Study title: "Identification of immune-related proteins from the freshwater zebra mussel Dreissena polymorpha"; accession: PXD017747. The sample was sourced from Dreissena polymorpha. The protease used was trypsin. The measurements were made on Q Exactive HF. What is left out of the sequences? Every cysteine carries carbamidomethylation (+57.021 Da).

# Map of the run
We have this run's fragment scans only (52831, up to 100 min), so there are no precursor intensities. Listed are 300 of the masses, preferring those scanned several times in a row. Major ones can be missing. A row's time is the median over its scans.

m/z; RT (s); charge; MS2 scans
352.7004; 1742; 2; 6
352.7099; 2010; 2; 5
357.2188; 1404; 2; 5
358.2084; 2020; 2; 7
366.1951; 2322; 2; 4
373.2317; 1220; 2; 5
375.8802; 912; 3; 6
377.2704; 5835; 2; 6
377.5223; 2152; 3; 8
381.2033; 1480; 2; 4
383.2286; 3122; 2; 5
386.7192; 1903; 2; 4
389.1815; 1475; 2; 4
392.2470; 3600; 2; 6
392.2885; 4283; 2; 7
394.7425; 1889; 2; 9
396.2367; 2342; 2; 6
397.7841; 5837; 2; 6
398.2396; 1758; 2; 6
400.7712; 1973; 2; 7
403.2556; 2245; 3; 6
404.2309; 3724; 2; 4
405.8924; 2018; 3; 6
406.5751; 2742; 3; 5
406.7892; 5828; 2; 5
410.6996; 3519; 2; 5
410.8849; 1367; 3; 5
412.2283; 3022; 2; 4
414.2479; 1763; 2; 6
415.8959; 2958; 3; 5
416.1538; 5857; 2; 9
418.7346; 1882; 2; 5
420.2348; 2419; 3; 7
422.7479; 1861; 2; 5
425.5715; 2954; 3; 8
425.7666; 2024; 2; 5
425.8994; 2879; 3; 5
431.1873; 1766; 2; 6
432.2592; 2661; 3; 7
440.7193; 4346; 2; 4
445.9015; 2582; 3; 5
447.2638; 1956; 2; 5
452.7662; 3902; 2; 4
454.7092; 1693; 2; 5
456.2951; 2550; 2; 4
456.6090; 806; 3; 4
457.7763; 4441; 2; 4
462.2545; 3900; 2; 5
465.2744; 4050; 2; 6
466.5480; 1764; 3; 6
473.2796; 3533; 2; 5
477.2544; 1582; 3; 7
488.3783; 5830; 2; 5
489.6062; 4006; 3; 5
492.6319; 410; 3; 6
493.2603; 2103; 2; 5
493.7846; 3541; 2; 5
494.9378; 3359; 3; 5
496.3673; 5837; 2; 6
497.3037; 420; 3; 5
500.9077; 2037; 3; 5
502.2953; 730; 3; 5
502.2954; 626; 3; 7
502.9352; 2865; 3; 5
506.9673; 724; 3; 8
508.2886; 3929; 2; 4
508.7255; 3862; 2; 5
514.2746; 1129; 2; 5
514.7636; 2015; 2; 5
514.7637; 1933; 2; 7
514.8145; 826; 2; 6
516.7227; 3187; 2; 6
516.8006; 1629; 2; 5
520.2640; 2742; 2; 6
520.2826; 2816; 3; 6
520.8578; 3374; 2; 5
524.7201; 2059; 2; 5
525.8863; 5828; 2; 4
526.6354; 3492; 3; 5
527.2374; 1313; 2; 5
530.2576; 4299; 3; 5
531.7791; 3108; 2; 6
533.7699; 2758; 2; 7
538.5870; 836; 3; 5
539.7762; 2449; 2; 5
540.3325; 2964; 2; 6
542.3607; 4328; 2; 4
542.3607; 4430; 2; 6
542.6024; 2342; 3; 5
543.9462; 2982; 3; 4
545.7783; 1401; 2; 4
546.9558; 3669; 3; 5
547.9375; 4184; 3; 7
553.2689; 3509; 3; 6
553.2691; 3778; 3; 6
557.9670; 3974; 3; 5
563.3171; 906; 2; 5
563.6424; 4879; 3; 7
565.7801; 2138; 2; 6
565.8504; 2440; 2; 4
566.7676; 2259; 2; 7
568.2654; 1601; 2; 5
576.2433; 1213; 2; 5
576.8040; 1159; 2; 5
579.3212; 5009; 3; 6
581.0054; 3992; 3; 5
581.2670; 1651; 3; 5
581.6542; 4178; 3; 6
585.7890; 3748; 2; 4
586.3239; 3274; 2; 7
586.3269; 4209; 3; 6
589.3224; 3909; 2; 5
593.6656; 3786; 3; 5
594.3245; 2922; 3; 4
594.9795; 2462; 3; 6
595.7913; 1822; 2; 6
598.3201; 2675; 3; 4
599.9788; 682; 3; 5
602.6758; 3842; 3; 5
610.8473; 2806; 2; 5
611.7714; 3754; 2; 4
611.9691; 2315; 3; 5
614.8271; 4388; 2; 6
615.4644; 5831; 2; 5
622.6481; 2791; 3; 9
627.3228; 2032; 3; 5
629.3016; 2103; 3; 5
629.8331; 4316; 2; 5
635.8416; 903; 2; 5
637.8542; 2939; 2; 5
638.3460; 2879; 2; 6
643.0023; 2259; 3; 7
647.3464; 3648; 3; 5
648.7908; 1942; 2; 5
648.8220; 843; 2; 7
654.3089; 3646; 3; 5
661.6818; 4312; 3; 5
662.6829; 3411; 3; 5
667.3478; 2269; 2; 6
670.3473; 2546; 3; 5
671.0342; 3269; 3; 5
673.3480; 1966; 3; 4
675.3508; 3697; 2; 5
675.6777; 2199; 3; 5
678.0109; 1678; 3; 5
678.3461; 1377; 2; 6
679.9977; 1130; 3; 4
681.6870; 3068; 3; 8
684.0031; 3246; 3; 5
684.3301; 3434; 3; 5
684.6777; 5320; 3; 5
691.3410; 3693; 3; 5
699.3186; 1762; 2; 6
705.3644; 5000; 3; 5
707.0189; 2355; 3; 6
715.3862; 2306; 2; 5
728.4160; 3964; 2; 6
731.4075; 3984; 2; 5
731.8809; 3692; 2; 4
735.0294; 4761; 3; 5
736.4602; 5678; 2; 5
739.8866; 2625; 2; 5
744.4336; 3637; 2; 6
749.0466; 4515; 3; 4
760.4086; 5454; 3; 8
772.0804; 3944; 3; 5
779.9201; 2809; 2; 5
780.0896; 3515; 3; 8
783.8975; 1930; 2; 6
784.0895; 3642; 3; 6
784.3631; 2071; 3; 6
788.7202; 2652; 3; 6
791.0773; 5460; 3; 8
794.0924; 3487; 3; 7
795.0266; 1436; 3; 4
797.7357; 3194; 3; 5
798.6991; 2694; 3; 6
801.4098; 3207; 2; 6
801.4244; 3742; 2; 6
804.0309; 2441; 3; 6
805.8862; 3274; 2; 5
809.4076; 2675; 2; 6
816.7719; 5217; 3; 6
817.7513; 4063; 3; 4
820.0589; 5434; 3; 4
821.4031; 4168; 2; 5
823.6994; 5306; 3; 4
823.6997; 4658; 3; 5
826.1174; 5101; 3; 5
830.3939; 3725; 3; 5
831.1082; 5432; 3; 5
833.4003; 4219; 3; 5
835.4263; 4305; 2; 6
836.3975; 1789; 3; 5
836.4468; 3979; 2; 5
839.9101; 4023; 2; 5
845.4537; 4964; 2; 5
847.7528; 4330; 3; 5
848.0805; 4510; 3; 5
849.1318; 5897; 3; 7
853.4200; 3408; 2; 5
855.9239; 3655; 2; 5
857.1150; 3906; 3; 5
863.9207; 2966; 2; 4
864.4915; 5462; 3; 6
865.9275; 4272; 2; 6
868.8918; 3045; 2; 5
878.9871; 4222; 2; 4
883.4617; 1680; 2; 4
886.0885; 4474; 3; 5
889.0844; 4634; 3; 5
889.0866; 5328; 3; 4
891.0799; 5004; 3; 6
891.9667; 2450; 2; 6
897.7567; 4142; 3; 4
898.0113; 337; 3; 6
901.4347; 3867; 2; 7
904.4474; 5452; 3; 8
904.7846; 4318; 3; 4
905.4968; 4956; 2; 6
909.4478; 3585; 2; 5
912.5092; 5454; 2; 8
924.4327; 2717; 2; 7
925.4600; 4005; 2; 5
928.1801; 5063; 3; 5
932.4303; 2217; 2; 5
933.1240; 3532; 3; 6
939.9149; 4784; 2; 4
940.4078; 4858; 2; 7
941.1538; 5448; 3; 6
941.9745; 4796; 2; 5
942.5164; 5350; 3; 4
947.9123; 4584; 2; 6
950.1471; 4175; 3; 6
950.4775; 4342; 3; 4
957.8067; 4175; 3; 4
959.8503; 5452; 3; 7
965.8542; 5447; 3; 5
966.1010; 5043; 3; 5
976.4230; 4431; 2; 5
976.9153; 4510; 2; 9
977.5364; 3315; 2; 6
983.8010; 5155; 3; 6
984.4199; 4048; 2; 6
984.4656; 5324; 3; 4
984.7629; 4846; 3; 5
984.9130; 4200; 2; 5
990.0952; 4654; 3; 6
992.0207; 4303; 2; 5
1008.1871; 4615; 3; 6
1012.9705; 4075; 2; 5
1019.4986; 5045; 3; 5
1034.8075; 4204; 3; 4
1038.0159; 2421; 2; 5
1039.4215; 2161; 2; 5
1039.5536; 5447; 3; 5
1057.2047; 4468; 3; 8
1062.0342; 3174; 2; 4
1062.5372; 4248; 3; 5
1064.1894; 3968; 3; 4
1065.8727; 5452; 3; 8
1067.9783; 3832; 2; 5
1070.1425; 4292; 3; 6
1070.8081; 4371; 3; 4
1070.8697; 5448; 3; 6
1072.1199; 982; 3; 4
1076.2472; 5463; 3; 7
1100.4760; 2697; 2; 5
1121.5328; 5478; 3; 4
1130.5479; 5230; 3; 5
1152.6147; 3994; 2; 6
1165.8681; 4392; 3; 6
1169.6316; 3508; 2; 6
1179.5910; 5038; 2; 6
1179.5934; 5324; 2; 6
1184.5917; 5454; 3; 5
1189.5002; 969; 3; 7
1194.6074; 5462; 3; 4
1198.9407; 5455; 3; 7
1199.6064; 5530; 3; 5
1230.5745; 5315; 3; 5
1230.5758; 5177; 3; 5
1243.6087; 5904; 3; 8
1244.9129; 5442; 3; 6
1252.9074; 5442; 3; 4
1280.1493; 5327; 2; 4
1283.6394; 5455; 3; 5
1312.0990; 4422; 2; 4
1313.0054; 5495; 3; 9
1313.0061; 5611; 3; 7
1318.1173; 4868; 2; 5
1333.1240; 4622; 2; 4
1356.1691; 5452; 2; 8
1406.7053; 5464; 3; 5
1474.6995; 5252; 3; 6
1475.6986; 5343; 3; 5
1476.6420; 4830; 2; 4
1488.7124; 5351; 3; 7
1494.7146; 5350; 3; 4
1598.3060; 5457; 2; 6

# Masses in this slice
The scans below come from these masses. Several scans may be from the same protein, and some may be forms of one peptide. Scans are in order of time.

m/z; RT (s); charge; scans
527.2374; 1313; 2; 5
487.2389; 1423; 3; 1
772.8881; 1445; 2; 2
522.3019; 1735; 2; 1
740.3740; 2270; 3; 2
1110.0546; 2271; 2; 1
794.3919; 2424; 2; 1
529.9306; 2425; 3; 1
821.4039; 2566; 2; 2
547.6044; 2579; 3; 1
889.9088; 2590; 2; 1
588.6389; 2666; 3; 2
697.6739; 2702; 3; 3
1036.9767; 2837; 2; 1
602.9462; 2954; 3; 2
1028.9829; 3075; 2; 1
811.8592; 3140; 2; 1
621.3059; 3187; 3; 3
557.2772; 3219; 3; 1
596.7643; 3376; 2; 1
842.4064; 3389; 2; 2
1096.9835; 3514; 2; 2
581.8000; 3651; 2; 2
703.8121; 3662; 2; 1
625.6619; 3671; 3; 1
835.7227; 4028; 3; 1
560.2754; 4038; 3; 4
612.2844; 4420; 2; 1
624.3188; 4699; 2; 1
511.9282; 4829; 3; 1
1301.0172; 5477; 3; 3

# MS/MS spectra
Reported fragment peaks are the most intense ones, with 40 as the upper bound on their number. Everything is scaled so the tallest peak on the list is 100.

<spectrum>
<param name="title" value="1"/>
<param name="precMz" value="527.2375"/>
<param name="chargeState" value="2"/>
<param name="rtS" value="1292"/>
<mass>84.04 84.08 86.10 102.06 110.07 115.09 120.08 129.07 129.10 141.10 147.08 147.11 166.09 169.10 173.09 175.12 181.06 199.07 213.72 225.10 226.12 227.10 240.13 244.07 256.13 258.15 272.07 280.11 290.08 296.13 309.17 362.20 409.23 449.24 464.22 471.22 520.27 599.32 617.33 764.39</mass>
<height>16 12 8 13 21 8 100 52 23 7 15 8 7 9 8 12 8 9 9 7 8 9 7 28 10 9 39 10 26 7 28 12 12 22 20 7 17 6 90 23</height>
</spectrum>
Top hit: ECFPASSQK
How sure: 99%
Source protein: Uncharacterized protein (DPMN_101509, A0A9D4R964)
Fragment assignments:
120.08,imm. F
617.33,y6
272.07,b2-H2O
309.17,y6²⁺
290.08,b2
764.39,y7
129.10,y1-H2O
449.24,y4
520.27,y5
84.04,imm. E-H2O
102.06,a1
362.20,y3
84.08,imm. K-NH3
256.13,internal PAS
169.10,internal PA
258.15,y2-NH3
147.11,y1
471.22,internal PASSQ
141.10,internal PA-CO
599.32,y6-H2O

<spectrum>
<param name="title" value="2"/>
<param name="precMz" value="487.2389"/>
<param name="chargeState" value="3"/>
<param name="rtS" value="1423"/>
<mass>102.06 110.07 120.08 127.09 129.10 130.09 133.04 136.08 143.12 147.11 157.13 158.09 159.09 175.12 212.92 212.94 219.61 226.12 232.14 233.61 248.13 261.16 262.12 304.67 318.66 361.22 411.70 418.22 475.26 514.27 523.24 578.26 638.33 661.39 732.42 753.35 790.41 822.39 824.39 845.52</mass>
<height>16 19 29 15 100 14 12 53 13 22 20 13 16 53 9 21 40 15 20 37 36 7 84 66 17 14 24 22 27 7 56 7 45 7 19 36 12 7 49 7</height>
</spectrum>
Top hit: GRDHGLADYNSVR
How sure: 99%
Source protein: NAD(P)H oxidase (H2O2-forming) (DPMN_117365, A0A9D4KQH8)
Fragment assignments:
262.12,b5²⁺
523.24,b5
175.12,y1
136.08,imm. Y
824.39,y7
638.33,y5
233.61,b4²⁺
753.35,y6
475.26,y4
411.70,b8²⁺
110.07,imm. H
318.66,b6²⁺
361.22,y3
158.09,y1-NH3
822.39,b8

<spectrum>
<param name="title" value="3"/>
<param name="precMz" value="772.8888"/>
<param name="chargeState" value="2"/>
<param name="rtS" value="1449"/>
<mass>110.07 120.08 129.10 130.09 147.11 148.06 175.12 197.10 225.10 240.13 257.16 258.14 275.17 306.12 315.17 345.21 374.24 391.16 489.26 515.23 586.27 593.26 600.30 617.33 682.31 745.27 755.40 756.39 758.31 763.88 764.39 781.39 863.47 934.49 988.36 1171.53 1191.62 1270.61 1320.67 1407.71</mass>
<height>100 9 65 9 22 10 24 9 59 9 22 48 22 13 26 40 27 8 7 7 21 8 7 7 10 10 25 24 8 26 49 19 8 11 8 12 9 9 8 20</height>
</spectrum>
Top hit: HSEKEAVFQDVQK
How sure: 99%
Source protein: Uncharacterized protein (DPMN_101509, A0A9D4R964)
Fragment assignments:
110.07,imm. H
129.10,y1-H2O
225.10,b2
764.39,y6
258.14,y2-NH3
374.24,y3
763.88,prec-H2O²⁺
147.11,y1
275.17,y2
257.16,y2-H2O
586.27,b10²⁺
1407.71,y12
781.39,b7
1171.53,b10
934.49,y8
682.31,b6
1191.62,y10
197.10,a2
1270.61,b11
120.08,imm. F
130.09,y1-NH3
863.47,y7
391.16,internal FQD
593.26,b5-H2O
1320.67,y11
600.30,y5-NH3
489.26,y4
617.33,y5

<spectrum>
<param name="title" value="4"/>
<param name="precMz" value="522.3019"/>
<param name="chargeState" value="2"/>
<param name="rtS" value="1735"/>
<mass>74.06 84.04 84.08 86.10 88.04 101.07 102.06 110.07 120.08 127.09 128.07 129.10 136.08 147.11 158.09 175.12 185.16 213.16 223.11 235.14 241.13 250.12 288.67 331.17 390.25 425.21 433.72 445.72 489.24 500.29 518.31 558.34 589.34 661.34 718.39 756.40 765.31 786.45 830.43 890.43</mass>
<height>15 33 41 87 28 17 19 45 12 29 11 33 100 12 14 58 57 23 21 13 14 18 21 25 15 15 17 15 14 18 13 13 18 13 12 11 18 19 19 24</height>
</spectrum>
Top hit: TRDIVNGLR
How sure: 99%
Source protein: F-actin-capping protein subunit beta (DPMN_120165, A0A9D4GMS8)
Fragment assignments:
86.10,imm. L/I
175.12,y1
88.04,imm. D
786.45,y7
74.06,a1
158.09,y1-NH3
241.13,b2-NH3
558.34,y5
756.40,b7

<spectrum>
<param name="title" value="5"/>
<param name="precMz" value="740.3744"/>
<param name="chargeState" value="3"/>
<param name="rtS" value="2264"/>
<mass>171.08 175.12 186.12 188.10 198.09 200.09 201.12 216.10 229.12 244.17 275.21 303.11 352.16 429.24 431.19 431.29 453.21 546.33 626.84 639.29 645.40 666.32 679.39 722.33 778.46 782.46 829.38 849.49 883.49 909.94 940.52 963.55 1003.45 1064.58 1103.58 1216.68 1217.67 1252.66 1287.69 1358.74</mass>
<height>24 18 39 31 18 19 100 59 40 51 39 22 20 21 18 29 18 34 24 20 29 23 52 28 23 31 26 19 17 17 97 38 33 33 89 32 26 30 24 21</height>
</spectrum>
Top hit: NTGKNWCAALYGTHVDGVKK
How sure: 99%
Source protein: Uncharacterized protein (DPMN_101509, A0A9D4R964)
Fragment assignments:
940.52,y9
1103.58,y10
216.10,b2
275.21,y2
186.12,internal GK
546.33,y5
1003.45,b9
1216.68,y11
188.10,a2
782.46,y7
431.29,y4
645.40,y6
1287.69,y12
303.11,internal CAA
1358.74,y13
352.16,internal HVD
453.21,internal THVD
431.19,b7²⁺
198.09,b2-H2O
909.94,y16²⁺
883.49,y8

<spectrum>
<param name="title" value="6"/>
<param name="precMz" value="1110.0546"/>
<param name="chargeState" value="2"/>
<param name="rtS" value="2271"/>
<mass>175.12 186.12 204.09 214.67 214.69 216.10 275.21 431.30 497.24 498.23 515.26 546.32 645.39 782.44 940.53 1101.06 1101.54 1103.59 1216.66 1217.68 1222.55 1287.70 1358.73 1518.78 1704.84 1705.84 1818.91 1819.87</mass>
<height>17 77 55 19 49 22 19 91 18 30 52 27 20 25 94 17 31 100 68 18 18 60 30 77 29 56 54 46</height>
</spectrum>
The same neutral mass as scan 5, at another charge and at about the same time. Shared peaks include that scan's y5, y6, y7, y9, y10, y11, y12 and y13.
Top hit: NTGKNWCAALYGTHVDGVKK
How sure: 99%
Source protein: Uncharacterized protein (DPMN_101509, A0A9D4R964)
Fragment assignments:
1103.59,y10
940.53,y9
431.30,y4
1518.78,y14
186.12,internal GK
1216.66,y11
1287.70,y12
1705.84,y15 M+1
1818.91,y16
515.26,b5
1101.54,prec-NH3²⁺
498.23,b5-NH3
1358.73,y13
1704.84,y15
546.32,y5
782.44,y7
216.10,b2
645.39,y6
275.21,y2
497.24,b5-H2O
1101.06,prec-H2O²⁺

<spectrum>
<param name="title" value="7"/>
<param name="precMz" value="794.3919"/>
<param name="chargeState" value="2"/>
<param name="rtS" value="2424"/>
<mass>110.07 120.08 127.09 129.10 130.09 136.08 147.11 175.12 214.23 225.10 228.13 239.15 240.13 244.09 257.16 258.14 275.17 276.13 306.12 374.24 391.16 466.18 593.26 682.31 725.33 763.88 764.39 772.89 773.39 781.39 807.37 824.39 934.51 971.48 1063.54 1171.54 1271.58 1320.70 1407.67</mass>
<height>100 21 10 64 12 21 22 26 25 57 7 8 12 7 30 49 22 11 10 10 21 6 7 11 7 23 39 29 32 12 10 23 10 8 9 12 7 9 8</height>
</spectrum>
Compared with scan 3, the neutral mass is about 43.01 Da heavier. Shared peaks include that scan's b2, y1, y2, y3, y6 and y8. Shifted by that mass: that scan's b6 to 725.33, b7 to 824.39.
Top hit: HSEK(carb)EAVFQDVQK
How sure: 90%
Source protein: Uncharacterized protein (DPMN_101509, A0A9D4R964)
Fragment assignments:
110.07,imm. H
129.10,y1-H2O
225.10,b2
258.14,y2-NH3
764.39,y6
257.16,y2-H2O
824.39,b7
275.17,y2
147.11,y1
120.08,imm. F
391.16,internal FQD
130.09,y1-NH3
374.24,y3
934.51,y8
807.37,b7-NH3
1063.54,y9
971.48,b8
228.13,internal VQ
725.33,b6
244.09,internal QD

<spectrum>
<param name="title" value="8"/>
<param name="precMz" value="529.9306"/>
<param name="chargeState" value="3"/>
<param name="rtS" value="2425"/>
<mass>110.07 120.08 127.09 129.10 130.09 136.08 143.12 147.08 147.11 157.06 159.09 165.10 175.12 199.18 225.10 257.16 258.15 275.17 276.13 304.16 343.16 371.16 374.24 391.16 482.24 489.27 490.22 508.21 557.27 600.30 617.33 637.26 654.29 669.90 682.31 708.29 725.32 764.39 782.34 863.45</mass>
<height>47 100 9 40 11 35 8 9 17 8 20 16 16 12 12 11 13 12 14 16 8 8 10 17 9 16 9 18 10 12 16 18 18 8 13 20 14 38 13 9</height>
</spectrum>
Same neutral mass as scan 7, in a different charge state and at about the same time. Recurring here: that scan's b2, b6, y1, y2, y3 and y6.
Top hit: HSEK(carb)EAVFQDVQK
How sure: 85%
Source protein: Uncharacterized protein (DPMN_101509, A0A9D4R964)
Fragment assignments:
120.08,imm. F
110.07,imm. H
129.10,y1-H2O
764.39,y6
708.29,b6-NH3
508.21,b4-NH3
637.26,b5-NH3
654.29,b5
391.16,internal FQD
147.11,y1
489.27,y4
617.33,y5
276.13,internal FQ
725.32,b6
258.15,y2-NH3
600.30,y5-NH3
225.10,b2
275.17,y2
130.09,y1-NH3
257.16,y2-H2O
374.24,y3
343.16,internal QDV

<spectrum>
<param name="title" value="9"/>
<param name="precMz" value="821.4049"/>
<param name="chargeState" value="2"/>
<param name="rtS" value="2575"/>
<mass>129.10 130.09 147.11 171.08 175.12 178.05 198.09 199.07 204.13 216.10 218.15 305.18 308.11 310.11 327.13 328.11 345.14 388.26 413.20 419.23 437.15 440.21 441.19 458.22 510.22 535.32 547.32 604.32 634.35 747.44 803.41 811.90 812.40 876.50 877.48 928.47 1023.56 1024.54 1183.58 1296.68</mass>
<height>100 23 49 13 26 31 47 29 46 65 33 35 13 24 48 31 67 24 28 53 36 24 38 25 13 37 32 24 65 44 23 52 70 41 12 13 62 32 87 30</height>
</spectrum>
Top hit: QSEICFELSKNTGK with an M+1 precursor
How sure: 99%
Source protein: Uncharacterized protein (DPMN_101509, A0A9D4R964)
Fragment assignments:
129.10,y1-H2O
1183.58,y10
812.40,prec-NH3²⁺
345.14,b3
634.35,y6
216.10,b2
1023.56,y9
419.23,y4
811.90,prec-H2O²⁺
147.11,y1
327.13,b3-H2O
198.09,b2-H2O
204.13,y2
747.44,y7
441.19,b4-NH3
437.15,internal CFE
305.18,y3
547.32,y5
328.11,b3-NH3
1296.68,y11
199.07,b2-NH3
458.22,b4
440.21,b4-H2O
130.09,y1-NH3
308.11,internal CF

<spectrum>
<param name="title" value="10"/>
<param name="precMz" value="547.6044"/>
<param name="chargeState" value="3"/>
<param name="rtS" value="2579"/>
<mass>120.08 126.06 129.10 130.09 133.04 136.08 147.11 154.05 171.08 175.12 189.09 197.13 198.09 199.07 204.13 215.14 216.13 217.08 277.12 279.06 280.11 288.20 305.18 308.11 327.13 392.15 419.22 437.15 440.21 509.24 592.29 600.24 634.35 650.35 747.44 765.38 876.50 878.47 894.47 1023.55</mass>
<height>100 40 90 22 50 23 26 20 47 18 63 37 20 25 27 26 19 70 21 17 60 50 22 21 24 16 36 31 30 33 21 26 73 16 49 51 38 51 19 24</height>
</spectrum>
Top hit: QSEICFELSKNTGK
How sure: 99%
Source protein: Uncharacterized protein (DPMN_101509, A0A9D4R964)
Fragment assignments:
120.08,imm. F
129.10,y1-H2O
634.35,y6
133.04,imm. C(cam)
747.44,y7
419.22,y4
437.15,internal CFE
440.21,b4-H2O
204.13,y2
600.24,b5-H2O
147.11,y1
199.07,b2-NH3
327.13,b3-H2O
1023.55,y9
305.18,y3
130.09,y1-NH3
592.29,y10²⁺
198.09,b2-H2O

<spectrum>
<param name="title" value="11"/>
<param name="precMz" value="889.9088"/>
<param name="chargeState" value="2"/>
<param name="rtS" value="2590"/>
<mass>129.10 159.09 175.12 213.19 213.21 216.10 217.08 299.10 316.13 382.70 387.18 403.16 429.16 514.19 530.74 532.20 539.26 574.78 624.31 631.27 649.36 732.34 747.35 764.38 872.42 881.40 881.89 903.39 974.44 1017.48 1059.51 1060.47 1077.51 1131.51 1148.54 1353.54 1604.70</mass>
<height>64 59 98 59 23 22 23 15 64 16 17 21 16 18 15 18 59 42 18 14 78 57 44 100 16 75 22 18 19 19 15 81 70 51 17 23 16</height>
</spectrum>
Top hit: WESEVAPTDDFNGRR
How sure: 99%
Source protein: Uncharacterized protein (DPMN_101509, A0A9D4R964)
Fragment assignments:
764.38,y6
175.12,y1
1060.47,y9-NH3
649.36,y5
881.40,prec-NH3²⁺
1077.51,y9
316.13,b2
539.26,y9²⁺
159.09,imm. W
732.34,y13²⁺
1131.51,y10-NH3
747.35,y6-NH3
574.78,y10²⁺
217.08,internal ES
403.16,b3
624.31,y11²⁺
514.19,b4-H2O
532.20,b4
1148.54,y10
387.18,internal SEVA
1604.70,b14
429.16,internal PTDD
1059.51,y9-H2O
530.74,y9-NH3²⁺
631.27,b5

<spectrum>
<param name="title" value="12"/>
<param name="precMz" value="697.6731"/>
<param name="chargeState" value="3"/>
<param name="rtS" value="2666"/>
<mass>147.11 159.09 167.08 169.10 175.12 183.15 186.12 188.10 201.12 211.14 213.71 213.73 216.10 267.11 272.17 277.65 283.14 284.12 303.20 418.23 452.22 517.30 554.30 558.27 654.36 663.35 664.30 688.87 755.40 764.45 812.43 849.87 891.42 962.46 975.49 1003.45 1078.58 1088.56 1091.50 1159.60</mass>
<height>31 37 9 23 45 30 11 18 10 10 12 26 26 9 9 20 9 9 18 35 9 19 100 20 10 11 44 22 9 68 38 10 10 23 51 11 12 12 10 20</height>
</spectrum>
Compared with scan 6, the neutral mass is about 128.10 Da lighter. The peaks in common include scan 6's b2. Shifted by that mass: scan 6's y2 to 147.11 (y1 here), y4 to 303.20 (y3 here), y5 to 418.23 (y4 here), y6 to 517.30 (y5 here), y7 to 654.36 (y6 here).
Top hit: NTGKNWCAALYGTHVDGVK
How sure: 99%
Source protein: Uncharacterized protein (DPMN_101509, A0A9D4R964)
Fragment assignments:
975.49,y9
812.43,y8
159.09,imm. W
418.23,y4
147.11,y1
216.10,b2
1159.60,y11
517.30,y5
303.20,y3
188.10,a2
1088.56,y10
1003.45,b9
654.36,y6
755.40,y7

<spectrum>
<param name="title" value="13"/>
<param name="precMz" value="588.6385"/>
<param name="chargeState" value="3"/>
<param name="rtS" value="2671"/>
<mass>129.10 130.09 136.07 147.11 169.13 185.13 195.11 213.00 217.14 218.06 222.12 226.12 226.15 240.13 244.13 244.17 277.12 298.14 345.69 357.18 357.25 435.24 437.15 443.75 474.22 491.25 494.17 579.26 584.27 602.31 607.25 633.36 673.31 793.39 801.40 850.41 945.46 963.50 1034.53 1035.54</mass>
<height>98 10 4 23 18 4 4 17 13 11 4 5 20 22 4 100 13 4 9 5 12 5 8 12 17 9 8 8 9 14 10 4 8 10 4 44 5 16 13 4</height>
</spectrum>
Top hit: KETDKQALGCFELPK
How sure: 99%
Source protein: Uncharacterized protein (DPMN_101509, A0A9D4R964)
Fragment assignments:
244.17,y2
129.10,y1-H2O
850.41,y7
147.11,y1
240.13,b2-H2O
226.15,y2-H2O
474.22,b4
963.50,y8
602.31,b5
1034.53,y9
277.12,internal FE
357.25,y3
218.06,internal GC
793.39,y6
130.09,y1-NH3
494.17,internal GCFE
437.15,internal CFE
357.18,b6-NH3²⁺
801.40,b7
185.13,internal AL
633.36,y5

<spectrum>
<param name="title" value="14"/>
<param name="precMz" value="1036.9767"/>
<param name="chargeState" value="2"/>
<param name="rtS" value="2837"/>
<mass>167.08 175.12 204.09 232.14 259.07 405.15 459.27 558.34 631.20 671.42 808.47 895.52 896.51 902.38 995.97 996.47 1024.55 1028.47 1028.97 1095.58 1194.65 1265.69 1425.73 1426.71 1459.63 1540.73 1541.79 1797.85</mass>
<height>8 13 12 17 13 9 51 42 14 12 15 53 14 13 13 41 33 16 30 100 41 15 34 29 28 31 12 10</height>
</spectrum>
Top hit: QM(ox)EQDCAVAESHLVNIGR
How sure: 99%
Source protein: F-actin-capping protein subunit beta (DPMN_120165, A0A9D4GMS8)
Fragment assignments:
1095.58,y10
895.52,y8
459.27,y4
558.34,y5
1194.65,y11
1425.73,y13
1024.55,y9
1540.73,y14
1028.97,prec-NH3²⁺ M+1
232.14,y2
1028.47,prec-NH3²⁺
1265.69,y12
808.47,y7
631.20,b5-NH3
259.07,b2-NH3
175.12,y1
671.42,y6
1797.85,y16
405.15,b3

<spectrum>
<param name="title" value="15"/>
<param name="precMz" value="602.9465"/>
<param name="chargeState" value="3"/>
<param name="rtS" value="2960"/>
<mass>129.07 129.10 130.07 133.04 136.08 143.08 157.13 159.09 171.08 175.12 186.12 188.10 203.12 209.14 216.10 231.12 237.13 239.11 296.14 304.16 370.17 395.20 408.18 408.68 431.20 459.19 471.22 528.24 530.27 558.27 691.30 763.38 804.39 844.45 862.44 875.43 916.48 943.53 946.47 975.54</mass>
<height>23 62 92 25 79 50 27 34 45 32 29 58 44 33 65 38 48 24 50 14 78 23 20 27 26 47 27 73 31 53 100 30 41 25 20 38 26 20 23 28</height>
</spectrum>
Relative to scan 12, this peptide measures about 284.18 Da lighter. The peaks in common include that scan's b2. Shifted by that mass: scan 12's y6 to 370.17 (y3 here), y7 to 471.22 (y4 here), y8 to 528.24 (y5 here), y9 to 691.30 (y6 here), y10 to 804.39 (y7 here).
Top hit: NTGKNWCAALYGTHVD
How sure: 99%
Source protein: Uncharacterized protein (DPMN_101509, A0A9D4R964)
Fragment assignments:
691.30,y6
136.08,imm. Y
370.17,y3
528.24,y5
216.10,b2
188.10,a2
296.14,internal GTH
804.39,y7
875.43,y8
159.09,imm. W
471.22,y4
133.04,imm. C(cam)
946.47,y9
395.20,internal GTHV

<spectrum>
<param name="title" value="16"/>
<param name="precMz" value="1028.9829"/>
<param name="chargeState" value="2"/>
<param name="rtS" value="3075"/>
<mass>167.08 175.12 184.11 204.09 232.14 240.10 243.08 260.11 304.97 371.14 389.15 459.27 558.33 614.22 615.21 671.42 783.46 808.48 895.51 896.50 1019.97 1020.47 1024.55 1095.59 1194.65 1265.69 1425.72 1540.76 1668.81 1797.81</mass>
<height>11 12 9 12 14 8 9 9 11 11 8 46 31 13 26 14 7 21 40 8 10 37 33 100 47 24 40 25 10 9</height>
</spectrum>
Compared with scan 14, the neutral mass is about 15.99 Da lighter. The peaks in common include scan 14's y7, y8, y9, y10, y11, y12, y13 and y14. Moved by the same mass: scan 14's b3 to 389.15.
Top hit: QMEQDCAVAESHLVNIGR
How sure: 99%
Source protein: F-actin-capping protein subunit beta (DPMN_120165, A0A9D4GMS8)
Fragment assignments:
1095.59,y10
1194.65,y11
459.27,y4
1425.72,y13
895.51,y8
1020.47,prec-NH3²⁺
1024.55,y9
558.33,y5
615.21,b5-NH3
1540.76,y14
1265.69,y12
808.48,y7
232.14,y2
671.42,y6
614.22,b5-H2O
175.12,y1
371.14,b3-H2O
1019.97,prec-H2O²⁺
1668.81,y15
260.11,b2
243.08,b2-NH3
389.15,b3

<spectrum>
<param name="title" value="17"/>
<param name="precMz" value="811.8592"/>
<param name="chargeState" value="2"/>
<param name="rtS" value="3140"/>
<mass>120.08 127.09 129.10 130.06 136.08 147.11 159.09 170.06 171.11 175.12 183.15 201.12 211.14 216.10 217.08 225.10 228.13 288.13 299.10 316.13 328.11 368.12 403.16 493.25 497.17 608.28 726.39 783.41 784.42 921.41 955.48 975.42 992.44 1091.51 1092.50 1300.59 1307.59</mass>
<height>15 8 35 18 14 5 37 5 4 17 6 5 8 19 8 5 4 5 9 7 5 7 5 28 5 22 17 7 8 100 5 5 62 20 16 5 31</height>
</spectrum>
Relative to scan 11, the neutral mass is about 156.10 Da lighter. Recurring here: scan 11's b2, b3 and y1. Shifted by that mass: that scan's y5 to 493.25 (y4 here), y6 to 608.28 (y5 here), y9 to 921.41 (y8 here), y10 to 992.44 (y9 here).
Top hit: WESEVAPTDDFNGR
How sure: 99%
Source protein: Uncharacterized protein (DPMN_101509, A0A9D4R964)
Fragment assignments:
921.41,y8
992.44,y9
159.09,imm. W
1307.59,y12
493.25,y4
608.28,y5
1091.51,y10
175.12,y1
120.08,imm. F
217.08,internal ES
316.13,b2
288.13,a2
975.42,y9-NH3
403.16,b3
171.11,internal VA

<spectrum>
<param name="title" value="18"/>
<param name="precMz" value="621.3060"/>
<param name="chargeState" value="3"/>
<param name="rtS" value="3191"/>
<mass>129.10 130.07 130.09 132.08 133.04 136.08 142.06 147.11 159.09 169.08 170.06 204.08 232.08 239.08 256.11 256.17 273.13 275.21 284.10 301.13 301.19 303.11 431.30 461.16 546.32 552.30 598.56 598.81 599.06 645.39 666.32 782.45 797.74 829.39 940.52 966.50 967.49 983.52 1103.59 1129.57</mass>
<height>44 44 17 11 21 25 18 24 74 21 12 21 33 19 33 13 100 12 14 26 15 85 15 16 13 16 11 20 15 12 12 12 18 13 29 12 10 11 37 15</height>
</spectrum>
Top hit: not identified

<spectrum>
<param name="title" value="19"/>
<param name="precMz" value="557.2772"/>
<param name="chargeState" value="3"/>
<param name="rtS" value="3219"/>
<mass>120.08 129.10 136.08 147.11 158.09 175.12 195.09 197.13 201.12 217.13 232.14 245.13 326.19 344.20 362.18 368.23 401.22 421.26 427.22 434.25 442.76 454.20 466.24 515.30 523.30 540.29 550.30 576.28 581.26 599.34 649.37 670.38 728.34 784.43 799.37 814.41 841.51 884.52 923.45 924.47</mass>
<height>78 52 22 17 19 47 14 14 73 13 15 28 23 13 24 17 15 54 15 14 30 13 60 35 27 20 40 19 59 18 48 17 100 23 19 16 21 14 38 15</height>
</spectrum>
Top hit: KLEIDANSAFDQYR
How sure: 99%
Source protein: F-actin-capping protein subunit beta (DPMN_120165, A0A9D4GMS8)
Fragment assignments:
728.34,y5
120.08,imm. F
466.24,y3
581.26,y4
175.12,y1
136.08,imm. Y
158.09,y1-NH3
799.37,y6
599.34,b5
670.38,b6
924.47,b9-H2O
427.22,b8-H2O²⁺
Probable second peptide in the scan: HGIIEVVGDDIYGRK/3 at m/z 557.63, with y1 147.11, b2 195.09, y4 523.30, b5 550.30, b6 649.37, y8 923.45

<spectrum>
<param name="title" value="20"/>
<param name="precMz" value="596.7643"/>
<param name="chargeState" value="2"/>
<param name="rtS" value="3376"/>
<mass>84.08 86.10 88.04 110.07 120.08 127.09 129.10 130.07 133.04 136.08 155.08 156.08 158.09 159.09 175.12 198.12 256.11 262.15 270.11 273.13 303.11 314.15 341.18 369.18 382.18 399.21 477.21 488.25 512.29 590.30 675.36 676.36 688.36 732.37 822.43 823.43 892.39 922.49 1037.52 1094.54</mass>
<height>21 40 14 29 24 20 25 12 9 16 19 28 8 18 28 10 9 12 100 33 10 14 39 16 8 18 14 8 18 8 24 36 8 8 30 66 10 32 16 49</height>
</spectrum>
Top hit: NWCAALYGTH
How sure: 90%
Source protein: Uncharacterized protein (DPMN_101509, A0A9D4R964)
Fragment assignments:
86.10,imm. L/I
273.13,a2
110.07,imm. H
156.08,y1
159.09,imm. W
136.08,imm. Y
477.21,y4
314.15,y3
892.39,y8
303.11,internal CAA
133.04,imm. C(cam)
590.30,y5
732.37,y7

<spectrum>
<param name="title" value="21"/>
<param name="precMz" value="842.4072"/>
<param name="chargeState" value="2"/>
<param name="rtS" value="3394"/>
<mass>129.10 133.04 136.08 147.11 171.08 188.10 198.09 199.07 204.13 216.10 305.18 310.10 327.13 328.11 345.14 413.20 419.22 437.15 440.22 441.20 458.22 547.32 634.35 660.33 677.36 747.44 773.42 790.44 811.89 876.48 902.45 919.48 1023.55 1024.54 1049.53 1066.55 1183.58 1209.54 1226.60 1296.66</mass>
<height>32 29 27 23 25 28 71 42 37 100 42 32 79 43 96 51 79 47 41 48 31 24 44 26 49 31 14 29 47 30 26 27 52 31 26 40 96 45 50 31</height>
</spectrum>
Against scan 10, this peptide measures about 43.01 Da heavier. The peaks in common include scan 10's y1, y2, y3 and y4. Moved by the same mass: that scan's y6 to 677.36, y7 to 790.44, y9 to 1066.55.
Top hit: QSEICFELSK(carb)NTGK
How sure: 85%
Source protein: Uncharacterized protein (DPMN_101509, A0A9D4R964)
Fragment assignments:
216.10,b2
345.14,b3
419.22,y4
327.13,b3-H2O
198.09,b2-H2O
677.36,y6
441.20,b4-NH3
437.15,internal CFE
328.11,b3-NH3
305.18,y3
199.07,b2-NH3
440.22,b4-H2O
1066.55,y9
204.13,y2
129.10,y1-H2O
458.22,b4
133.04,imm. C(cam)
790.44,y7
188.10,a2
919.48,y8
1049.53,y9-NH3
902.45,y8-NH3
660.33,y6-NH3
147.11,y1
773.42,y7-NH3

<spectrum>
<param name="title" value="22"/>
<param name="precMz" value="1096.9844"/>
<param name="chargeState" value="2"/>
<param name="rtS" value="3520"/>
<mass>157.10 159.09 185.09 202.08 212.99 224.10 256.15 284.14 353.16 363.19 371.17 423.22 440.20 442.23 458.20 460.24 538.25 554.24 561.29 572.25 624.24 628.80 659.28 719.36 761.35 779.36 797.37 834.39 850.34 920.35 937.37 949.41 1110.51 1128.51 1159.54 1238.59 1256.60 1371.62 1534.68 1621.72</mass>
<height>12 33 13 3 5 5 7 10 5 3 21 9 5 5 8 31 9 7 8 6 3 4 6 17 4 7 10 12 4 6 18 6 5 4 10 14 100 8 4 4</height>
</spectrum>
Top hit: SPWSNSYDPPLDDGTTPSEK
How sure: 99%
Source protein: F-actin-capping protein subunit beta (DPMN_120165, A0A9D4GMS8)
Fragment assignments:
1256.60,y12
159.09,imm. W
460.24,y4
371.17,b3
937.37,b8
719.36,y7
1238.59,y12-H2O
185.09,b2
157.10,a2
834.39,y8
1159.54,y11
284.14,internal PW
538.25,internal PPLDD
423.22,internal DPPL
561.29,y5
1371.62,y13
458.20,b4
554.24,b5-H2O
256.15,internal PW-CO
949.41,y9
659.28,b6
572.25,b5
920.35,b8-NH3
353.16,b3-H2O
440.20,b4-H2O
442.23,y4-H2O
1621.72,y15
628.80,y12²⁺
1534.68,y14
363.19,y3
202.08,internal SN

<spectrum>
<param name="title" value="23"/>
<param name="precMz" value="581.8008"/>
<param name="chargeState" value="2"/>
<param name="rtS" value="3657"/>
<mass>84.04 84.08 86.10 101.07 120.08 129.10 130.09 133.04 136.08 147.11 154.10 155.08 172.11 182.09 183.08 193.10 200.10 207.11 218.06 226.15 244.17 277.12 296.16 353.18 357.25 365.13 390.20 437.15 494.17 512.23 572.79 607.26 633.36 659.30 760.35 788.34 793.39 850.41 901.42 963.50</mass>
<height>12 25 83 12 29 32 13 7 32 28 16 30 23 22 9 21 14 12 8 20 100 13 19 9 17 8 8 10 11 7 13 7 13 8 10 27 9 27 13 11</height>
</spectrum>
Compared with scan 13, this peptide measures about 601.31 Da lighter. Recurring here: that scan's y1, y2, y3, y5, y6, y7 and y8. Shifted by that mass: that scan's b7 to 200.10 (b2 here).
Top hit: QALGCFELPK
How sure: 99%
Source protein: Uncharacterized protein (DPMN_101509, A0A9D4R964)
Fragment assignments:
244.17,y2
86.10,imm. L/I
129.10,y1-H2O
120.08,imm. F
147.11,y1
788.34,b7-H2O
850.41,y7
84.08,imm. K-NH3
172.11,a2
182.09,b2-H2O
226.15,y2-H2O
296.16,b3-NH3
357.25,y3
200.10,b2
572.79,prec-H2O²⁺
901.42,b8-H2O
633.36,y5
277.12,internal FE
130.09,y1-NH3
84.04,imm. E-H2O
101.07,a1
963.50,y8
494.17,internal GCFE
437.15,internal CFE
183.08,b2-NH3
793.39,y6
353.18,b4-NH3
390.20,internal FEL
659.30,b6-H2O
365.13,internal GCF
218.06,internal GC
512.23,b5-H2O
133.04,imm. C(cam)

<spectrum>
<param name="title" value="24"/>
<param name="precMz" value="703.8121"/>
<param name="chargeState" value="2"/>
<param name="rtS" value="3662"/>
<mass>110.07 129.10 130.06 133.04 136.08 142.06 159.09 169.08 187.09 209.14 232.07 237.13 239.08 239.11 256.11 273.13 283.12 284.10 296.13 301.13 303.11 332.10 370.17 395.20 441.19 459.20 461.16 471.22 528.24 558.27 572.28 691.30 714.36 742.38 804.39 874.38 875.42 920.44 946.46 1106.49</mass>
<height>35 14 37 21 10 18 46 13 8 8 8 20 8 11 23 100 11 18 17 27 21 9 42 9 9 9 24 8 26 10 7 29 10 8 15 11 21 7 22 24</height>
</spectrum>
Compared with scan 20, the neutral mass is about 214.10 Da heavier. Moved by the same mass: scan 20's y1 to 370.17 (y3 here), y3 to 528.24 (y5 here), y4 to 691.30 (y6 here), y5 to 804.39 (y7 here), y7 to 946.46 (y9 here).
Top hit: NWCAALYGTHVD
How sure: 99%
Source protein: Uncharacterized protein (DPMN_101509, A0A9D4R964)
Fragment assignments:
273.13,a2
159.09,imm. W
370.17,y3
110.07,imm. H
691.30,y6
301.13,b2
528.24,y5
1106.49,y10
461.16,b3
946.46,y9
875.42,y8
133.04,imm. C(cam)
303.11,internal CAA
237.13,internal HV
284.10,b2-NH3
296.13,internal GTH
804.39,y7
283.12,b2-H2O
239.11,internal TH
136.08,imm. Y
395.20,internal GTHV
459.20,internal YGTH
232.07,internal CA
471.22,y4
209.14,internal HV-CO

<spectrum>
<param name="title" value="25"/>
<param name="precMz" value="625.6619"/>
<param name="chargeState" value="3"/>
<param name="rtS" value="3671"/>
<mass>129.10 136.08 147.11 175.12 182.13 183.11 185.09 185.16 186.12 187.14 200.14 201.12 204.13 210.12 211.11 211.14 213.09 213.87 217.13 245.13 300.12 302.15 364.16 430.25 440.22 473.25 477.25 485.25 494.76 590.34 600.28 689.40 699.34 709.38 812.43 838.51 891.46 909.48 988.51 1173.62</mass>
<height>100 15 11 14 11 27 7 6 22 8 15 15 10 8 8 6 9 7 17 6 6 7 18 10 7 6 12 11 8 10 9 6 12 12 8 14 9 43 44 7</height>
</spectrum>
Top hit: QVETPFGKPSDVLLCGK
How sure: 99%
Source protein: S-methyl-5'-thioadenosine phosphorylase (DPMN_177106, A0A9D4IHI9)
Fragment assignments:
129.10,y1-H2O
988.51,y9
186.12,y2-H2O
364.16,y3
200.14,a2
477.25,y4
709.38,y13²⁺
147.11,y1
430.25,internal PFGK
590.34,y5
204.13,y2
891.46,y8
494.76,y9²⁺
210.12,b2-H2O
211.11,b2-NH3
440.22,b4-H2O
1173.62,y11
302.15,internal PFG
300.12,internal PSD
689.40,y6

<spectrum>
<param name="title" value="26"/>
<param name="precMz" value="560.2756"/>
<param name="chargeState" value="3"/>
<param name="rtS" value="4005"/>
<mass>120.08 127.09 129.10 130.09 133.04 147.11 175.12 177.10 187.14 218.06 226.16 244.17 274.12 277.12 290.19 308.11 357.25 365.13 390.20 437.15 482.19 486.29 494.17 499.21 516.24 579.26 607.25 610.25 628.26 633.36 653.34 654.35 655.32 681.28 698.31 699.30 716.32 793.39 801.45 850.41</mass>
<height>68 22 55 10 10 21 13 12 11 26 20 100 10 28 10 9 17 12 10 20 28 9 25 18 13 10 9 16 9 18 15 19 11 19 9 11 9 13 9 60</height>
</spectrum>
Compared with scan 13, this peptide measures about 85.09 Da lighter. Recurring here: scan 13's y1, y2, y3, y5, y6 and y7. Shifted by that mass: that scan's b7 to 716.32 (b6 here).
Top hit: ETDK(carb)QALGCFELPK
How sure: 80%
Lower-ranked matches: (carb)-ETDKQALGCFELPK, probability 10%
Positional isomers that this scan does not fully resolve.
Source protein: Uncharacterized protein (DPMN_101509, A0A9D4R964)
Fragment assignments, taking the likeliest candidate:
244.17,y2
120.08,imm. F
850.41,y7
129.10,y1-H2O
277.12,internal FE
218.06,internal GC
494.17,internal GCFE
147.11,y1
437.15,internal CFE
226.16,y2-H2O
633.36,y5
499.21,b4-H2O
357.25,y3
793.39,y6
516.24,internal TDK(carb)Q
365.13,internal GCF
699.30,b6-NH3
390.20,internal FEL
130.09,y1-NH3
133.04,imm. C(cam)
486.29,y4
716.32,b6
698.31,b6-H2O
308.11,internal CF

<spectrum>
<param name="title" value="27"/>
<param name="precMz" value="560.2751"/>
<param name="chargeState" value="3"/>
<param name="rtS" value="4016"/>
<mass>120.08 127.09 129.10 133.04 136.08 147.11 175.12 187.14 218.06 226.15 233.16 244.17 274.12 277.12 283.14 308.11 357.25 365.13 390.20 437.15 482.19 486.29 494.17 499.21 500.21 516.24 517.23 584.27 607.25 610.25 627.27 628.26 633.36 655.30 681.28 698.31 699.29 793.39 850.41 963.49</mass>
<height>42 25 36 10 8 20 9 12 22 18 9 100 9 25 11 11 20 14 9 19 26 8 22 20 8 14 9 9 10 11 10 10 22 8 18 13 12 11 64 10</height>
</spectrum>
Compared with scan 13, this peptide measures about 85.09 Da lighter. Shared peaks include that scan's y1, y2, y3, y5, y6, y7 and y8. Shifted by that mass: that scan's b5 to 517.23 (b4 here).
Top hit: ETDK(carb)QALGCFELPK
How sure: 85%
Lower-ranked matches: (carb)-ETDKQALGCFELPK, probability 5%
Positional isomers that this scan does not fully resolve.
Source protein: Uncharacterized protein (DPMN_101509, A0A9D4R964)
Fragment assignments, taking the likeliest candidate:
244.17,y2
850.41,y7
120.08,imm. F
129.10,y1-H2O
277.12,internal FE
633.36,y5
494.17,internal GCFE
218.06,internal GC
357.25,y3
499.21,b4-H2O
147.11,y1
437.15,internal CFE
226.15,y2-H2O
365.13,internal GCF
516.24,internal TDK(carb)Q
698.31,b6-H2O
699.29,b6-NH3
793.39,y6
308.11,internal CF
133.04,imm. C(cam)
627.27,b5-H2O
628.26,b5-NH3
963.49,y8
390.20,internal FEL
517.23,b4
486.29,y4

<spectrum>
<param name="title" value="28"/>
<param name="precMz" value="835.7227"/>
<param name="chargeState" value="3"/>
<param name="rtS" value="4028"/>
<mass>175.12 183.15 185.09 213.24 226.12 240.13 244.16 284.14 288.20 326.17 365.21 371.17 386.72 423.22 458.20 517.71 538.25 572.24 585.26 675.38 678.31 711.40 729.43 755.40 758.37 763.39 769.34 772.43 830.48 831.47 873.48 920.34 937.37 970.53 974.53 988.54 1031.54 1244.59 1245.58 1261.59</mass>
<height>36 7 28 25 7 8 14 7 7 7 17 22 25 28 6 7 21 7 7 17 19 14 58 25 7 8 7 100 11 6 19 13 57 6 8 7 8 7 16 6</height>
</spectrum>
Compared with scan 22, the neutral mass is about 312.19 Da heavier. The peaks in common include scan 22's b2, b3, b4, b5 and b8. Shifted by that mass: that scan's y3 to 675.38 (y5 here), y4 to 772.43 (y6 here), y5 to 873.48 (y7 here), y7 to 1031.54 (y9 here), y9 to 1261.59 (y11 here).
Top hit: SPWSNSYDPPLDDGTTPSEK(carb)LR
How sure: 90%
Source protein: F-actin-capping protein subunit beta (DPMN_120165, A0A9D4GMS8)
Fragment assignments:
772.43,y6
937.37,b8
175.12,y1
185.09,b2
423.22,internal DPPL
755.40,y6-NH3
386.72,y6²⁺
371.17,b3
538.25,internal PPLDD
873.48,y7
675.38,y5
920.34,b8-NH3
1031.54,y9
974.53,y8
326.17,internal PLD
1244.59,y11-NH3
572.24,b5
284.14,internal PW
288.20,y2
1261.59,y11
458.20,b4

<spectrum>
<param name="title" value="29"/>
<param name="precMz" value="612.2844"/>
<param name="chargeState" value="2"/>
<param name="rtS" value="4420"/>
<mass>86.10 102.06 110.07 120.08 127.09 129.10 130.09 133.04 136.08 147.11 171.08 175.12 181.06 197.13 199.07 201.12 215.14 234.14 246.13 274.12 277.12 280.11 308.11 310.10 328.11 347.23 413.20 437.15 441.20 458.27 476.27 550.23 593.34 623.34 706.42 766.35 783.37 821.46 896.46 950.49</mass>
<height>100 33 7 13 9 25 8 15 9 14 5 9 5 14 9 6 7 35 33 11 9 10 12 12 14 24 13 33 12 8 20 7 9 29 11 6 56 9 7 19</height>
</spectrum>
Top hit: (pyro)-QSEICFELSK
How sure: 99%
Source protein: Uncharacterized protein (DPMN_101509, A0A9D4R964)
Fragment assignments:
86.10,imm. L/I
783.37,y6
234.14,y2
437.15,internal CFE
102.06,imm. E
246.13,internal IC-CO
623.34,y5
129.10,y1-H2O
347.23,y3
476.27,y4
133.04,imm. C(cam)
147.11,y1
328.11,b3
120.08,imm. F
413.20,a4
441.20,b4
310.10,b3-H2O
308.11,internal CF
274.12,internal IC
280.11,internal CF-CO
277.12,internal FE
199.07,b2
458.27,y4-H2O
130.09,y1-NH3
896.46,y7
550.23,internal EICF
766.35,y6-NH3
201.12,internal LS
181.06,b2-H2O
171.08,a2

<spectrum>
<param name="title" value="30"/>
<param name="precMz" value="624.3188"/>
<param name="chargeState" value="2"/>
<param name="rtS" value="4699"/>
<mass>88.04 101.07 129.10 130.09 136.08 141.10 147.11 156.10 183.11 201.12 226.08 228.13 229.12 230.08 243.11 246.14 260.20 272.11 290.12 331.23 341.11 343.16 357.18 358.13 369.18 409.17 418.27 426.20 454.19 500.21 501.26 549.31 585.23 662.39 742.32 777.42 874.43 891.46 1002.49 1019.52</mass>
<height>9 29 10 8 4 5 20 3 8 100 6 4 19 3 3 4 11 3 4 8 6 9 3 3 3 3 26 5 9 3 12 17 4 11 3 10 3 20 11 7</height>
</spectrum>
Top hit: DLQNDLMSALK
How sure: 99%
Source protein: F-actin-capping protein subunit beta (DPMN_120165, A0A9D4GMS8)
Fragment assignments:
201.12,a2
101.07,imm. Q
418.27,y4
891.46,y8
147.11,y1
229.12,b2
549.31,y5
501.26,y9-H2O²⁺
662.39,y6
260.20,y2
1002.49,y9-NH3
129.10,y1-H2O
777.42,y7
454.19,b4-NH3
343.16,internal NDL
88.04,a1
331.23,y3
130.09,y1-NH3
1019.52,y9
290.12,internal MSA
230.08,internal ND
243.11,internal QN
874.43,y8-NH3
358.13,internal QND
272.11,internal MSA-H2O
357.18,b3

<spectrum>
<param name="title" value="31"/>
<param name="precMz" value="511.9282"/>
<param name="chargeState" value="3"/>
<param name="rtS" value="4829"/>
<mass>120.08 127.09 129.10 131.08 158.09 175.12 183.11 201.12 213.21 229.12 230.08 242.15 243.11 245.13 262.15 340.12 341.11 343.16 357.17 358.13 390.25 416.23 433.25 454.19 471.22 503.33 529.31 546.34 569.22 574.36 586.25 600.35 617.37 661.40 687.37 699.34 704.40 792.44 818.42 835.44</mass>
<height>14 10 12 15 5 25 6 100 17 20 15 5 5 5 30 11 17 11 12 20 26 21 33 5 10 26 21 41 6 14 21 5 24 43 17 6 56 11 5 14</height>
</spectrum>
Against scan 30, the neutral mass is about 286.14 Da heavier. The peaks in common include that scan's b2 and b3. Moved by the same mass: that scan's y1 to 433.25 (y3 here), y2 to 546.34 (y4 here), y3 to 617.37 (y5 here), y4 to 704.40 (y6 here), y5 to 835.44 (y7 here).
Top hit: DLQNDLMSALK(carb)SR
How sure: 90%
Source protein: F-actin-capping protein subunit beta (DPMN_120165, A0A9D4GMS8)
Fragment assignments:
201.12,a2
704.40,y6
546.34,y4
433.25,y3
262.15,y2
175.12,y1
617.37,y5
529.31,y4-NH3
416.23,y3-NH3
586.25,b5
229.12,b2
358.13,internal QND
687.37,y6-NH3
230.08,internal ND
835.44,y7
357.17,b3
343.16,internal NDL
471.22,b4
569.22,b5-NH3
699.34,b6
454.19,b4-NH3
158.09,y1-NH3
243.11,internal QN
600.35,y5-NH3
242.15,internal LQ
818.42,y7-NH3
245.13,y2-NH3

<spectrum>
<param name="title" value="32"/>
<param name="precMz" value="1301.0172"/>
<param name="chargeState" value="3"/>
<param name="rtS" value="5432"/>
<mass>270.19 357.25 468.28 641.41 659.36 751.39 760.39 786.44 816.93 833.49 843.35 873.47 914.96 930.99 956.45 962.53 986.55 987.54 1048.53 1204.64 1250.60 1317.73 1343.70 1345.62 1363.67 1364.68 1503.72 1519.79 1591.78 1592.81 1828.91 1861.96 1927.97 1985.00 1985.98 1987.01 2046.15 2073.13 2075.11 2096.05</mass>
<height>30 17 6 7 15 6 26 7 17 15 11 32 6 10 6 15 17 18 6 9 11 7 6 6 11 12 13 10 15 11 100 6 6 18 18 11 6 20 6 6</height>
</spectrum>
Top hit: RLPPQQIEQNLSDLIDLVPDLCDELLSSVDQPLK
How sure: 90%
Source protein: F-actin-capping protein subunit beta (DPMN_120165, A0A9D4GMS8)
Fragment assignments:
1828.91,y16
873.47,y8
270.19,b2
760.39,b13²⁺
2073.13,b18
987.54,b17²⁺
357.25,y3
986.55,y9
816.93,b14²⁺
659.36,b11²⁺
962.53,b8
833.49,b7
1503.72,y13
1592.81,b28-H2O²⁺
930.99,b16²⁺
1519.79,b13
1204.64,b10
786.44,y7
1317.73,b11
751.39,b13-H2O²⁺
1927.97,y17
468.28,y4-NH3
914.96,y16²⁺
1343.70,y12

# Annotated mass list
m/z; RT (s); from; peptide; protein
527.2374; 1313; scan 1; ECFPASSQK; Uncharacterized protein (A0A9D4R964)
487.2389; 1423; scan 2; GRDHGLADYNSVR; NAD(P)H oxidase (H2O2-forming) (A0A9D4KQH8)
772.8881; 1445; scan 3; HSEKEAVFQDVQK; Uncharacterized protein (A0A9D4R964)
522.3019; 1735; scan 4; TRDIVNGLR; F-actin-capping protein subunit beta (A0A9D4GMS8)
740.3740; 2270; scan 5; NTGKNWCAALYGTHVDGVKK; Uncharacterized protein (A0A9D4R964)
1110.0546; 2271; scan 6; NTGKNWCAALYGTHVDGVKK; Uncharacterized protein (A0A9D4R964)
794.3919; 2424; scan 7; HSEK(carb)EAVFQDVQK; Uncharacterized protein (A0A9D4R964)
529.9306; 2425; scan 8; HSEK(carb)EAVFQDVQK; Uncharacterized protein (A0A9D4R964)
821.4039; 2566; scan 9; QSEICFELSKNTGK with an M+1 precursor; Uncharacterized protein (A0A9D4R964)
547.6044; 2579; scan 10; QSEICFELSKNTGK; Uncharacterized protein (A0A9D4R964)
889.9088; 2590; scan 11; WESEVAPTDDFNGRR; Uncharacterized protein (A0A9D4R964)
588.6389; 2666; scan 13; KETDKQALGCFELPK; Uncharacterized protein (A0A9D4R964)
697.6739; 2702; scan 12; NTGKNWCAALYGTHVDGVK; Uncharacterized protein (A0A9D4R964)
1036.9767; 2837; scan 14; QM(ox)EQDCAVAESHLVNIGR; F-actin-capping protein subunit beta (A0A9D4GMS8)
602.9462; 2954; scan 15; NTGKNWCAALYGTHVD; Uncharacterized protein (A0A9D4R964)
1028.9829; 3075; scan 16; QMEQDCAVAESHLVNIGR; F-actin-capping protein subunit beta (A0A9D4GMS8)
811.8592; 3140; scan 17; WESEVAPTDDFNGR; Uncharacterized protein (A0A9D4R964)
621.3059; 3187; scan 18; unassigned; -
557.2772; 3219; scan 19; KLEIDANSAFDQYR; F-actin-capping protein subunit beta (A0A9D4GMS8)
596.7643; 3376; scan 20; NWCAALYGTH; Uncharacterized protein (A0A9D4R964)
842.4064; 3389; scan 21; QSEICFELSK(carb)NTGK; Uncharacterized protein (A0A9D4R964)
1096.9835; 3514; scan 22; SPWSNSYDPPLDDGTTPSEK; F-actin-capping protein subunit beta (A0A9D4GMS8)
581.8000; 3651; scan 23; QALGCFELPK; Uncharacterized protein (A0A9D4R964)
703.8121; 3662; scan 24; NWCAALYGTHVD; Uncharacterized protein (A0A9D4R964)
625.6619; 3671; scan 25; QVETPFGKPSDVLLCGK; S-methyl-5'-thioadenosine phosphorylase (A0A9D4IHI9)
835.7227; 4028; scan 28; SPWSNSYDPPLDDGTTPSEK(carb)LR; F-actin-capping protein subunit beta (A0A9D4GMS8)
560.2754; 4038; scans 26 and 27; ETDK(carb)QALGCFELPK (site uncertain); Uncharacterized protein (A0A9D4R964)
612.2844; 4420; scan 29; (pyro)-QSEICFELSK; Uncharacterized protein (A0A9D4R964)
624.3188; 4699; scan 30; DLQNDLMSALK; F-actin-capping protein subunit beta (A0A9D4GMS8)
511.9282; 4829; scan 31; DLQNDLMSALK(carb)SR; F-actin-capping protein subunit beta (A0A9D4GMS8)
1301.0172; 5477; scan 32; RLPPQQIEQNLSDLIDLVPDLCDELLSSVDQPLK; F-actin-capping protein subunit beta (A0A9D4GMS8)

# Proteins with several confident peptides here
- Scans 1, 3, 5, 6, 7, 8, 9, 10, 11, 12, 13, 15, 17, 20, 21, 23, 24, 26, 27 and 29: 14 peptides of Uncharacterized protein (DPMN_101509, A0A9D4R964). These scans cover residues 25-52 and 92-144 of its 144 residues.
- Scans 4, 14, 16, 19, 22, 28, 30, 31 and 32: 8 peptides of F-actin-capping protein subunit beta (DPMN_120165, A0A9D4GMS8). These scans cover residues 15-48, 73-108, 196-213, 234-242 and 255-267 of its 271 residues.